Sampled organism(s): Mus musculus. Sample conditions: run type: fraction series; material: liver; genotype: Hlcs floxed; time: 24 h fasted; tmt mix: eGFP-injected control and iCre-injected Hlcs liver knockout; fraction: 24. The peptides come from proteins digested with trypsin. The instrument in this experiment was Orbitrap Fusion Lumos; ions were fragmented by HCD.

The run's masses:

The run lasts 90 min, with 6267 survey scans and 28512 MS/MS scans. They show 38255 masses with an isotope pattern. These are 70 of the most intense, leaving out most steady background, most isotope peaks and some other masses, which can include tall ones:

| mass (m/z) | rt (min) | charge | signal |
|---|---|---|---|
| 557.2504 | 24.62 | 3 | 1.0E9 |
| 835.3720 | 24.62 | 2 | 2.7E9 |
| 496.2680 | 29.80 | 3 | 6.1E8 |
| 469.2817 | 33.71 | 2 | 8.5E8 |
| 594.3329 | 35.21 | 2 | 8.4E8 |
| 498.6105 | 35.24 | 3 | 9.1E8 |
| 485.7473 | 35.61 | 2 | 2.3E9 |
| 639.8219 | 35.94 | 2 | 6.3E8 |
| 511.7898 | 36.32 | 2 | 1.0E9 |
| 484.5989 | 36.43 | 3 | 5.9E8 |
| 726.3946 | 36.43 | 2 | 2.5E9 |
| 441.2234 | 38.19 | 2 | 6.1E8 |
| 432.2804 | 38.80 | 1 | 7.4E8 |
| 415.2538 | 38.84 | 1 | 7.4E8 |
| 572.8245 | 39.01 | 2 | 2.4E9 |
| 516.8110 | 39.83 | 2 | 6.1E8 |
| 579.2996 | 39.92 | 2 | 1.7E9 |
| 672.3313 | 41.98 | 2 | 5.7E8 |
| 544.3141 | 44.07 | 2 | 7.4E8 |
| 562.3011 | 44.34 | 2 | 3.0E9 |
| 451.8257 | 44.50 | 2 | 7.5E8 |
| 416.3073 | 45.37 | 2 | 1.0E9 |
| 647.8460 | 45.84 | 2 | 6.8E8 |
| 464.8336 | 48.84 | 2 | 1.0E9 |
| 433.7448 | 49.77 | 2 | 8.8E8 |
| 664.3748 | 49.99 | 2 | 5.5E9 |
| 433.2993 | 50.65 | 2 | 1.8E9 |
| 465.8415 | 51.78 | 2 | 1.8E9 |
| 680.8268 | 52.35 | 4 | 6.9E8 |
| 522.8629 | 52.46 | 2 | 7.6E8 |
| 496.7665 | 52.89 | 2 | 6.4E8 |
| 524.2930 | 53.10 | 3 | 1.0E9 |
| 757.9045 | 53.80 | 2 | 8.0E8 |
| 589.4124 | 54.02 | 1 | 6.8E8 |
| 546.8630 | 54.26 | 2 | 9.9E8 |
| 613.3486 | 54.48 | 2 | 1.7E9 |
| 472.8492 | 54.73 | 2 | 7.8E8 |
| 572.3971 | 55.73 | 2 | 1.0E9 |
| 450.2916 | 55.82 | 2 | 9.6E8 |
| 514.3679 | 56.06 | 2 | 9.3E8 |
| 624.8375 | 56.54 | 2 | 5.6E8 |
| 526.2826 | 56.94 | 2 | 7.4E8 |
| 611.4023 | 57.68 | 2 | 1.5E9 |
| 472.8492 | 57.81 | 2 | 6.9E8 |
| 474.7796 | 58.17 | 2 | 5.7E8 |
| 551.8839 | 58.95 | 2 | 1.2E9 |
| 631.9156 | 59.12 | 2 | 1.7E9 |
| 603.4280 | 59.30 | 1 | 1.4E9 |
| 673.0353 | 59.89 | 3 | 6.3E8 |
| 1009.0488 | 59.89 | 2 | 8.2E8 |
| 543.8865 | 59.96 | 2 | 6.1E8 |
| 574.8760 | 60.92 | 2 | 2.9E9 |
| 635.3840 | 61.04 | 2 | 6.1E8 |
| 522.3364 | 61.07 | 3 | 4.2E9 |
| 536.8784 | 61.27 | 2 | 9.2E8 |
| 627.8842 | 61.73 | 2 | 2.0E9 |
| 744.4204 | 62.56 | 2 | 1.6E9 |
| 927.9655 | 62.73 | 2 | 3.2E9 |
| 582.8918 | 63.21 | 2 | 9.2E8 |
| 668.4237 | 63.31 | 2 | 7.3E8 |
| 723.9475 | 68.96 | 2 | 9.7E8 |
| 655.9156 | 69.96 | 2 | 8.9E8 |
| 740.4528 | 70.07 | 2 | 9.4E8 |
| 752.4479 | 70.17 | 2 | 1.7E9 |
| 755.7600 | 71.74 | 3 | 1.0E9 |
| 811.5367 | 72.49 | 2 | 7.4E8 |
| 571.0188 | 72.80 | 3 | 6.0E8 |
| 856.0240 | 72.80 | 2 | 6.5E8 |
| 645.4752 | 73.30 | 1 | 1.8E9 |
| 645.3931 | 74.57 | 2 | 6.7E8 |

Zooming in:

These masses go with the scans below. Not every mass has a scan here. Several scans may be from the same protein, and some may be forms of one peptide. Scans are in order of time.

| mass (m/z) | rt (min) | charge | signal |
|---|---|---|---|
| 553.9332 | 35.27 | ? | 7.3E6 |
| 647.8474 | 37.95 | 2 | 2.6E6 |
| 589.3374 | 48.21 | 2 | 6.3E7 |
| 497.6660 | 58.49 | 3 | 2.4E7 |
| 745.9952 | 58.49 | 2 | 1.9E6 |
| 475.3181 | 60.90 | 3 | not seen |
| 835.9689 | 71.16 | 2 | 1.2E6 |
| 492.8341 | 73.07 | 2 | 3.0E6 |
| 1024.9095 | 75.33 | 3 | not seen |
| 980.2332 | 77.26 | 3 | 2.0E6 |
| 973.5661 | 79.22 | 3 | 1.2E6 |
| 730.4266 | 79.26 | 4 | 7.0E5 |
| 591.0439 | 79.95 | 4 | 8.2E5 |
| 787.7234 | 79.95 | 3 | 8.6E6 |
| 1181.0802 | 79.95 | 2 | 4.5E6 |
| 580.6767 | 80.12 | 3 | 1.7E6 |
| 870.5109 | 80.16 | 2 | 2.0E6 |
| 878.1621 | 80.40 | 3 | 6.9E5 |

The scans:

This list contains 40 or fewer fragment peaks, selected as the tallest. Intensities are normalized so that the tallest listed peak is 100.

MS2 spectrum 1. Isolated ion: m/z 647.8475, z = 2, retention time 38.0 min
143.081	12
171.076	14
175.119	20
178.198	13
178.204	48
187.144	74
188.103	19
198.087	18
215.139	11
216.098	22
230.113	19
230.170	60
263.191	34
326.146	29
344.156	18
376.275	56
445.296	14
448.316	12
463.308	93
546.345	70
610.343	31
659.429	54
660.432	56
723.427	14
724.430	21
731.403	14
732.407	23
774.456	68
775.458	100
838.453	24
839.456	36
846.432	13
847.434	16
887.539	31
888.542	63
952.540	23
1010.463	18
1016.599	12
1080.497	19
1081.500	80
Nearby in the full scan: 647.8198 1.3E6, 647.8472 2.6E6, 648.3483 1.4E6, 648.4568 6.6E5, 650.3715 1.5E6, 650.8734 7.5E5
Suggested sequence: NTQLDLM(+15.99)SK(+229.16)
Posterior probability: 0.99
Alternative assignments: none
From: Acylglycerol kinase, mitochondrial (Agk, Q9ESW4)
Assignments:
188.103 → a2
198.087 → b2-H2O
216.098 → b2
230.170 → intact tag
326.146 → b3-H2O
344.156 → b3
376.275 → y1
445.296 → y2-H2O
463.308 → y2
546.345 → y3-CH4SO
610.343 → y3
659.429 → y4-CH4SO
723.427 → y4
774.456 → y5-CH4SO
838.453 → y5
887.539 → y6-CH4SO

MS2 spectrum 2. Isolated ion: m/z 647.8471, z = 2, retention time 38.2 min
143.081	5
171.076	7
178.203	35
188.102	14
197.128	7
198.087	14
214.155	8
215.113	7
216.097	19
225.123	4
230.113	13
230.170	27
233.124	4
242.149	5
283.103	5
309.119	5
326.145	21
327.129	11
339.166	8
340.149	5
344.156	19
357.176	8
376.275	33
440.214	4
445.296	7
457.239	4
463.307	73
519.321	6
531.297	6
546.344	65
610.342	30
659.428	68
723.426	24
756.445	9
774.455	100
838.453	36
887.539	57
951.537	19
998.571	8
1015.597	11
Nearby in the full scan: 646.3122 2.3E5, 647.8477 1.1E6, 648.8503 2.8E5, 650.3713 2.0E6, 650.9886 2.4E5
The same precursor as scan 1 and at about the same time. The peaks in common include scan 1's b2, b3, y1, y2, y3, y4 and y5.
Suggested sequence: NTQLDLM(+15.99)SK(+229.16)
Posterior probability: 0.99
Alternative assignments: none
From: Acylglycerol kinase, mitochondrial (Agk, Q9ESW4)
Assignments:
188.102 → a2
198.087 → b2-H2O
214.155 → int(QL-CO)
216.097 → b2
230.113 → int(TQ)
230.170 → intact tag
242.149 → int(QL)
326.145 → b3-H2O
327.129 → b3-NH3
344.156 → b3
357.176 → int(QLD)
376.275 → y1
440.214 → b4-NH3
445.296 → y2-H2O
457.239 → b4
463.307 → y2
531.297 → y7-H2O²⁺
546.344 → y3-CH4SO
610.342 → y3
659.428 → y4-CH4SO
723.426 → y4
774.455 → y5-CH4SO
838.453 → y5
887.539 → y6-CH4SO
951.537 → y6
1015.597 → y7-CH4SO

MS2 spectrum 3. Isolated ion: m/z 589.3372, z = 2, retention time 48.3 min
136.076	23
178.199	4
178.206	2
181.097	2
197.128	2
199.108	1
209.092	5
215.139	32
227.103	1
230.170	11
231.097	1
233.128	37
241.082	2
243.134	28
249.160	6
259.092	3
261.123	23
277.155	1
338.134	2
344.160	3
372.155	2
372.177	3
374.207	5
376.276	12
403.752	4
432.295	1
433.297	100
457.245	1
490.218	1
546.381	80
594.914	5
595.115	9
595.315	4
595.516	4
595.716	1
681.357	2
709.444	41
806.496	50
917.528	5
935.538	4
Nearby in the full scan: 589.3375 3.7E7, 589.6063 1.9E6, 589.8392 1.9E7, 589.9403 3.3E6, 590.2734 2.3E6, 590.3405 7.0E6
Suggested sequence: no peptide assigned

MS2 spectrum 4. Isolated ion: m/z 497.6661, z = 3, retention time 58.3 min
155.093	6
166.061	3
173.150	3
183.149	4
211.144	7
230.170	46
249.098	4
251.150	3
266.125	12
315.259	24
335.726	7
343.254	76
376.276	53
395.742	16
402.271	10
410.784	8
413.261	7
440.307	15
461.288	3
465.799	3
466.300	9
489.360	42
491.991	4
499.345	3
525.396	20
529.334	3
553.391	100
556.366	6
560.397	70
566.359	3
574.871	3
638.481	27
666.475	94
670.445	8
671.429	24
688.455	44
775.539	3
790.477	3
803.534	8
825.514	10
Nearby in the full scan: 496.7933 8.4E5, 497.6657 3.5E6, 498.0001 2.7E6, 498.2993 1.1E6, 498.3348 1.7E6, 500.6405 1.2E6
Suggested sequence: (+229.16)-IPLIHQALK(+229.16)
Posterior probability: 0.99
Alternative assignments: none
From: Lysosomal acid glucosylceramidase (Gba1, P17439)
Assignments:
183.149 → int(PL-CO)
211.144 → int(PL)
230.170 → intact tag
251.150 → int(IH)
266.125 → int(HQ)
315.259 → a1
343.254 → b1
376.276 → y1
402.271 → b5²⁺
413.261 → y5²⁺
440.307 → b2
461.288 → y6-NH3²⁺
466.300 → b6²⁺
489.360 → y2
491.991 → prec-NH3³⁺
525.396 → a3
553.391 → b3
560.397 → y3
566.359 → y8-NH3²⁺
574.871 → y8²⁺
638.481 → a4
666.475 → b4
670.445 → y4-H2O
671.429 → y4-NH3
688.455 → y4
775.539 → a5
803.534 → b5
825.514 → y5

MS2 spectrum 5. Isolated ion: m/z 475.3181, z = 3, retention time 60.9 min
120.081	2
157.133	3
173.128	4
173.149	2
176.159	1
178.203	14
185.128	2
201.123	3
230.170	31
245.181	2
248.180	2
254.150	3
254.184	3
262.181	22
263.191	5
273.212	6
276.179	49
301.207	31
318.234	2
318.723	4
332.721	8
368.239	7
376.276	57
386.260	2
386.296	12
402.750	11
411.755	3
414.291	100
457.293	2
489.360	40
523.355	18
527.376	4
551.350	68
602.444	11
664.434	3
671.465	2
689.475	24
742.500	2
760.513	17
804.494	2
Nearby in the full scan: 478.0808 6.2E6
Suggested sequence: (+229.16)-LHAIATVIK(+229.16)
Posterior probability: 0.45
Alternative assignments: (+229.16)-LHIAATVIK(+229.16), 0.30
Assignments for the first candidate:
157.133 → int(AI-CO)
173.128 → int(TV-CO)
185.128 → int(AI)
201.123 → int(TV)
230.170 → intact tag
245.181 → y2²⁺
276.179 → b3²⁺
332.721 → b4²⁺
368.239 → b5²⁺
376.276 → y1
489.360 → y2
523.355 → a3
551.350 → b3
664.434 → b4
671.465 → y4-H2O
689.475 → y4
742.500 → y5-H2O
760.513 → y5

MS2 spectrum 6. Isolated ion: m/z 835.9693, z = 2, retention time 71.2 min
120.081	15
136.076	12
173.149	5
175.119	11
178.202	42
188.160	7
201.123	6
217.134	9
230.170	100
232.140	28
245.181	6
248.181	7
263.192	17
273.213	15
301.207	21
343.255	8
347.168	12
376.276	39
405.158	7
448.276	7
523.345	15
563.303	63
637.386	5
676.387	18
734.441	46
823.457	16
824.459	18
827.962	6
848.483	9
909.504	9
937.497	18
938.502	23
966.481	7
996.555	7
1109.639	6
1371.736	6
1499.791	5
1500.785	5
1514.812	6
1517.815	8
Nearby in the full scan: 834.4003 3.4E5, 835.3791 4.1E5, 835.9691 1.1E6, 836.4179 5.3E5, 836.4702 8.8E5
Suggested sequence: (+229.16)-AFDLFNPNFK(+229.16)
Posterior probability: 0.99
Alternative assignments: none
From: Small ribosomal subunit protein mS23 (Mrps23, Q8VE22)
Assignments:
120.081 → immonium F
230.170 → intact tag
273.213 → a1
301.207 → b1
376.276 → y1
448.276 → b2
523.345 → y2
563.303 → b3
637.386 → y3
676.387 → b4
734.441 → y4
823.457 → b5
848.483 → y5
909.504 → a6
937.497 → b6

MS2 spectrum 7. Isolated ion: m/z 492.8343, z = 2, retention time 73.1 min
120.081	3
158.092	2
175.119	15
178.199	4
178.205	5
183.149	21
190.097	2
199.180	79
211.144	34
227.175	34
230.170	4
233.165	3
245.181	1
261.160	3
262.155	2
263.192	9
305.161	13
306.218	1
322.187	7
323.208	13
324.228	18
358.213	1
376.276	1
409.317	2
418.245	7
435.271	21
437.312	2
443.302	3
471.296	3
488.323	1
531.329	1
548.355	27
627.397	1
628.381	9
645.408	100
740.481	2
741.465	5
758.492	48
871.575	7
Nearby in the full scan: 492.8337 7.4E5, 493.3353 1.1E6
Suggested sequence: LILPLIFR
Posterior probability: 0.99
Alternative assignments: none
From: Band 3 anion transport protein (Slc4a1, P04919)
Assignments:
120.081 → immonium F
158.092 → y1-NH3
175.119 → y1
183.149 → int(LP-CO)
199.180 → a2
211.144 → int(LP)
227.175 → b2
233.165 → int(IF-CO)
261.160 → int(IF)
305.161 → y2-NH3
322.187 → y2
323.208 → y5²⁺
324.228 → int(ILP)
409.317 → a4
418.245 → y3-NH3
435.271 → y3
437.312 → b4
471.296 → int(PLIF)
531.329 → y4-NH3
548.355 → y4
628.381 → y5-NH3
645.408 → y5
741.465 → y6-NH3
758.492 → y6
871.575 → y7

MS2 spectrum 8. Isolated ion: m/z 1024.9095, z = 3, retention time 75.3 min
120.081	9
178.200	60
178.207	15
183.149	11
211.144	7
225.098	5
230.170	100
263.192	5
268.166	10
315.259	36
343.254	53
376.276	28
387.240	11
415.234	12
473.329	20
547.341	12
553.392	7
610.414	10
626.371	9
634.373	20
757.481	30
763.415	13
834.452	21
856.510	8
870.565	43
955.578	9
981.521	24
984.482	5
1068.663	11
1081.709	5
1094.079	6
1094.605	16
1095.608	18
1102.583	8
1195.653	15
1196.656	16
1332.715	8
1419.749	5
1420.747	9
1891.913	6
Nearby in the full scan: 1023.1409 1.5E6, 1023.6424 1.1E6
Suggested sequence: (+229.16)-IPIGFIPLGQTSSLSHTLFAESGNK(+229.16)
Posterior probability: 0.99
Alternative assignments: none
From: Acylglycerol kinase, mitochondrial (Agk, Q9ESW4)
Assignments:
120.081 → immonium F
183.149 → int(PI-CO)
211.144 → int(PI)
225.098 → int(SH)
230.170 → intact tag
268.166 → int(PIG)
315.259 → a1
343.254 → b1
376.276 → y1
415.234 → int(PIGF)
547.341 → y3
553.392 → b3
610.414 → b4
634.373 → y4
757.481 → b5
763.415 → y5
834.452 → y6
870.565 → b6
981.521 → y7
1094.605 → y8
1095.608 → y8 13C
1195.653 → y9
1196.656 → y9 13C
1332.715 → y10
1419.749 → y11

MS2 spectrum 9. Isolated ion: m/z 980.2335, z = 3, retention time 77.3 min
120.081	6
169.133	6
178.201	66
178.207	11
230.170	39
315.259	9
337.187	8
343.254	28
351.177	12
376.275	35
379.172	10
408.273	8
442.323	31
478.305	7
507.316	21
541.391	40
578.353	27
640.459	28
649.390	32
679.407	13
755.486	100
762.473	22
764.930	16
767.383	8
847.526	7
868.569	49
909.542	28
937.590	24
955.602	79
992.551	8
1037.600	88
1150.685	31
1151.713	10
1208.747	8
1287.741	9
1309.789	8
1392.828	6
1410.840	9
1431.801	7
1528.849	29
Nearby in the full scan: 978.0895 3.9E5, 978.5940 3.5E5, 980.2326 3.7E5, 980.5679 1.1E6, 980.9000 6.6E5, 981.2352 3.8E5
Suggested sequence: (+229.16)-LVVVDISPVGTTPGSHIGAFIAAMK(+229.16)
Posterior probability: 0.99
Alternative assignments: none
From: sn-1-specific diacylglycerol lipase ABHD11 (Abhd11, Q8K4F5)
Assignments:
120.081 → immonium F
230.170 → intact tag
315.259 → a1
343.254 → b1
376.275 → y1
379.172 → int(PGSH)
442.323 → b2
507.316 → y2
541.391 → b3
578.353 → y3
640.459 → b4
649.390 → y4
755.486 → b5
762.473 → y5
764.930 → y13²⁺
868.569 → b6
909.542 → y6
937.590 → b7-H2O
955.602 → b7
992.551 → y18²⁺
1037.600 → y8
1150.685 → y9
1151.713 → b9
1208.747 → b10
1287.741 → y10
1309.789 → b11
1392.828 → b12-H2O
1410.840 → b12
1431.801 → y12
1528.849 → y13

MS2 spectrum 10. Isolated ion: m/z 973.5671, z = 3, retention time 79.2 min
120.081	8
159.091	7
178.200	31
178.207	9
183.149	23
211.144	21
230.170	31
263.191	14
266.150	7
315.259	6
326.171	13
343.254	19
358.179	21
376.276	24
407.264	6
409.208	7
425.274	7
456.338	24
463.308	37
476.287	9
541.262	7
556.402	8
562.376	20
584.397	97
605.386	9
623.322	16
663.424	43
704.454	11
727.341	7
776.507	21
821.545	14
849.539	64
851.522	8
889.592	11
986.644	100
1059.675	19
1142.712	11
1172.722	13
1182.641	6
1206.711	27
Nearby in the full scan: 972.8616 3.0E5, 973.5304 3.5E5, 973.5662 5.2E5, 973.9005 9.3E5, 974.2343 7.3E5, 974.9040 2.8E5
Suggested sequence: (+229.16)-LLQPPAPIM(+15.99)PLDTNWPLLTVSK(+229.16)
Posterior probability: 0.99
Alternative assignments: none
From: Coatomer subunit alpha (Copa, Q8CIE6)
Assignments:
159.091 → immonium W
183.149 → int(PI-CO)
211.144 → int(PI)
230.170 → intact tag
266.150 → int(PPA)
315.259 → a1
326.171 → int(PLD)
343.254 → b1
358.179 → int(PIM(+15.99))
376.276 → y1
425.274 → int(PLLT)
456.338 → b2
463.308 → y2
476.287 → int(PPAPI)
541.262 → int(PLDTN)
556.402 → a3
562.376 → y3
584.397 → b3
623.322 → int(PPAPIM(+15.99))
663.424 → y4
727.341 → int(PLDTNW)
776.507 → y5
821.545 → a6
849.539 → b6
889.592 → y6
986.644 → y7
1059.675 → b8
1142.712 → b9-CH4SO
1172.722 → y8
1206.711 → b9

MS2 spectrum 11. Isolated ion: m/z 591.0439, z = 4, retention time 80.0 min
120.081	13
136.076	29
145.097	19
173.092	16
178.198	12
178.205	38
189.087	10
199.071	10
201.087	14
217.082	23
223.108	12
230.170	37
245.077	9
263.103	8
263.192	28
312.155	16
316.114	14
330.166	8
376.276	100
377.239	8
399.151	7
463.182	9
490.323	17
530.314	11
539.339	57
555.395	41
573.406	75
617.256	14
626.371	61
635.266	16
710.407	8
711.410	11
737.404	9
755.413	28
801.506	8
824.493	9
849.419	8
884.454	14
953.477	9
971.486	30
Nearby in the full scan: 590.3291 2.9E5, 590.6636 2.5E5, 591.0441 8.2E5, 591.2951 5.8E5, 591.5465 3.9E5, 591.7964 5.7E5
Suggested sequence: TAFDEAIAELDTLSEESYK(+229.16)
Posterior probability: 0.90
Alternative assignments: none
From: 14-3-3 protein zeta/delta (Ywhaz, P63101)
Assignments:
120.081 → immonium F
136.076 → immonium Y
145.097 → a2
173.092 → b2
189.087 → int(DT-CO)
199.071 → int(DT-H2O)
201.087 → int(EA)
217.082 → int(DT)
230.170 → intact tag
245.077 → int(DE)
263.103 → int(FD)
312.155 → int(LDT-H2O)
316.114 → int(DEA)
330.166 → int(LDT)
376.276 → y1
463.182 → int(AFDE)
539.339 → y2
617.256 → b6-H2O
626.371 → y3
635.266 → b6
737.404 → y4-H2O
755.413 → y4
884.454 → y5
953.477 → y6-H2O
971.486 → y6

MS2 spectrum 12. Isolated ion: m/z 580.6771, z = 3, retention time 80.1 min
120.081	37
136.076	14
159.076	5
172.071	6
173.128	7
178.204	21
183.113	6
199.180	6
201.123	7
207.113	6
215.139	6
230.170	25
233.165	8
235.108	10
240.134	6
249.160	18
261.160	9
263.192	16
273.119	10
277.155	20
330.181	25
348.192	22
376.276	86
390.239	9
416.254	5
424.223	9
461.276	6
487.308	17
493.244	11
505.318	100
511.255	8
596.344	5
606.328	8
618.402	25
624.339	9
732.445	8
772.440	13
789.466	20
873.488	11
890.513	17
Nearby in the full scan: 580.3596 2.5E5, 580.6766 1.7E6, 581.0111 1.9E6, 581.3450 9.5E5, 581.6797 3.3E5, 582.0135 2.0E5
Suggested sequence: LSFLYLITGNLEK(+229.16)
Posterior probability: 0.99
Alternative assignments: none
From: Coatomer subunit alpha (Copa, Q8CIE6)
Assignments:
120.081 → immonium F
136.076 → immonium Y
159.076 → int(TG)
172.071 → int(GN)
173.128 → a2
183.113 → b2-H2O
201.123 → b2
207.113 → int(SF-CO)
215.139 → int(IT)
230.170 → intact tag
233.165 → int(FL-CO)
235.108 → int(SF)
249.160 → int(LY-CO)
261.160 → int(FL)
273.119 → int(TGN)
277.155 → int(LY)
330.181 → b3-H2O
348.192 → b3
376.276 → y1
390.239 → int(LYL)
424.223 → int(FLY)
461.276 → b4
487.308 → y2-H2O
505.318 → y2
511.255 → int(SFLY)
596.344 → a5
606.328 → b5-H2O
618.402 → y3
624.339 → b5
732.445 → y4
772.440 → y5-NH3
789.466 → y5
873.488 → y6-NH3
890.513 → y6

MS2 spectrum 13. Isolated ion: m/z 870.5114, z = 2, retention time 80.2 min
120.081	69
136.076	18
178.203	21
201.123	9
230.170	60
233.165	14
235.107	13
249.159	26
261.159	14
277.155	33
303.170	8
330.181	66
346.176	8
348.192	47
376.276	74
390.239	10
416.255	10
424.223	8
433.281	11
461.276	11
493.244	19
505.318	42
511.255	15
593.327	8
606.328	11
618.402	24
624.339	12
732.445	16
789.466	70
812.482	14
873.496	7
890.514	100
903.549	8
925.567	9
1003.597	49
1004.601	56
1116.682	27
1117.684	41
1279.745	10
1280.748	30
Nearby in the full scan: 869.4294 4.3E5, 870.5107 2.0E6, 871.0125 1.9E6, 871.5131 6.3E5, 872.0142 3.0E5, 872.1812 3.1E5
The same neutral mass as scan 12, in a different charge state and at about the same time. Recurring here: scan 12's b4, b5, y1, y2, y3, y4, y5 and y6.
Suggested sequence: LSFLYLITGNLEK(+229.16)
Posterior probability: 0.99
Alternative assignments: none
From: Coatomer subunit alpha (Copa, Q8CIE6)
Assignments:
120.081 → immonium F
136.076 → immonium Y
201.123 → b2
230.170 → intact tag
233.165 → int(FL-CO)
235.107 → int(SF)
249.159 → int(LY-CO)
261.159 → int(FL)
277.155 → int(LY)
330.181 → b3-H2O
348.192 → b3
376.276 → y1
390.239 → int(LYL)
424.223 → int(FLY)
433.281 → a4
461.276 → b4
505.318 → y2
511.255 → int(SFLY)
606.328 → b5-H2O
618.402 → y3
624.339 → b5
732.445 → y4
789.466 → y5
890.514 → y6
1003.597 → y7
1004.601 → y7 13C
1116.682 → y8
1279.745 → y9

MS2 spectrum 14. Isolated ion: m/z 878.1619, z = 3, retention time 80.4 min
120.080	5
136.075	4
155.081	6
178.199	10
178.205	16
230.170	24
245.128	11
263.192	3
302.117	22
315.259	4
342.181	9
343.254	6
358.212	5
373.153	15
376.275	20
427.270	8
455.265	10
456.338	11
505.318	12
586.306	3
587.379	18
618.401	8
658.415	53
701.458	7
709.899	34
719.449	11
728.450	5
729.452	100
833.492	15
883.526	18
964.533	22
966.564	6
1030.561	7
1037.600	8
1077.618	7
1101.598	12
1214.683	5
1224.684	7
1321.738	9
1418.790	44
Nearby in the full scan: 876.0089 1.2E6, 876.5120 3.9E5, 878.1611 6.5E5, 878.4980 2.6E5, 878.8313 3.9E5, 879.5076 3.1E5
Suggested sequence: (+229.16)-ILMAAPGM(+15.99)AIPPFIMNTLEK(+229.16)
Posterior probability: 0.99
Alternative assignments: none
From: Sideroflexin-1 (Sfxn1, Q99JR1)
Assignments:
120.080 → immonium F
155.081 → int(PG)
230.170 → intact tag
245.128 → int(PF)
302.117 → int(PGM(+15.99))
315.259 → a1
342.181 → int(PPF)
343.254 → b1
358.212 → int(PFI)
373.153 → int(APGM(+15.99))
376.275 → y1
455.265 → int(IPPF)
456.338 → b2
505.318 → y2
586.306 → int(PPFIM)
587.379 → b3
618.401 → y3
658.415 → b4
701.458 → a5
709.899 → y10²⁺
719.449 → y4
729.452 → b5
833.492 → y5
883.526 → b7
964.533 → y6
966.564 → b8-CH4SO
1030.561 → b8
1037.600 → b9-CH4SO
1077.618 → y7
1101.598 → b9
1214.683 → b10
1224.684 → y8
1321.738 → y9
1418.790 → y10

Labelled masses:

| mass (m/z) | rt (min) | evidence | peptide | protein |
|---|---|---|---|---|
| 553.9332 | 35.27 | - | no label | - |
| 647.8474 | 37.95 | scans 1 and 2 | NTQLDLM(+15.99)SK(+229.16) | Agk |
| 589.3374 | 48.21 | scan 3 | no label | - |
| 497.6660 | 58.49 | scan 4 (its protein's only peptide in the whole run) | (+229.16)-IPLIHQALK(+229.16) | Gba1 (rests on one peptide) |
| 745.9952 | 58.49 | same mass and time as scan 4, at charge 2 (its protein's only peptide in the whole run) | (+229.16)-IPLIHQALK(+229.16) | Gba1 (rests on one peptide) |
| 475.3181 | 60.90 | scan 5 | (+229.16)-LHAIATVIK(+229.16) (only a guess) | - |
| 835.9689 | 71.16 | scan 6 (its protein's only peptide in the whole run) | (+229.16)-AFDLFNPNFK(+229.16) | Mrps23 (rests on one peptide) |
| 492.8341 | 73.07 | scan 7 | LILPLIFR | Slc4a1 |
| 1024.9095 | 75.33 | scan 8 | (+229.16)-IPIGFIPLGQTSSLSHTLFAESGNK(+229.16) | Agk |
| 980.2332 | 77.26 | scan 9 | (+229.16)-LVVVDISPVGTTPGSHIGAFIAAMK(+229.16) | Abhd11 |
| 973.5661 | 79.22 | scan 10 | (+229.16)-LLQPPAPIM(+15.99)PLDTNWPLLTVSK(+229.16) | Copa |
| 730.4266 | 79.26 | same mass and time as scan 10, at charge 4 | (+229.16)-LLQPPAPIM(+15.99)PLDTNWPLLTVSK(+229.16) | Copa |
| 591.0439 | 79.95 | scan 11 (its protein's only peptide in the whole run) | TAFDEAIAELDTLSEESYK(+229.16) | Ywhaz (rests on one peptide) |
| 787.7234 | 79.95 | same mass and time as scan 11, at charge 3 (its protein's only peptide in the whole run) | TAFDEAIAELDTLSEESYK(+229.16) | Ywhaz (rests on one peptide) |
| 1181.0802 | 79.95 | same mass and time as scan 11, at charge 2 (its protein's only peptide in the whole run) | TAFDEAIAELDTLSEESYK(+229.16) | Ywhaz (rests on one peptide) |
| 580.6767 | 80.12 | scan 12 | LSFLYLITGNLEK(+229.16) | Copa |
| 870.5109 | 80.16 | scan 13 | LSFLYLITGNLEK(+229.16) | Copa |
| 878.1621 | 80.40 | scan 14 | (+229.16)-ILMAAPGM(+15.99)AIPPFIMNTLEK(+229.16) | Sfxn1 |

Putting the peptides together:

- Scans 1, 2 and 8: 2 peptides of Acylglycerol kinase, mitochondrial (Agk, Q9ESW4). These scans cover residues 147-171 and 318-326 of its 421 residues.
- Scans 10, 12 and 13: 2 peptides of Coatomer subunit alpha (Copa, Q8CIE6). These scans cover residues 703-715 and 794-815 of its 1224 residues.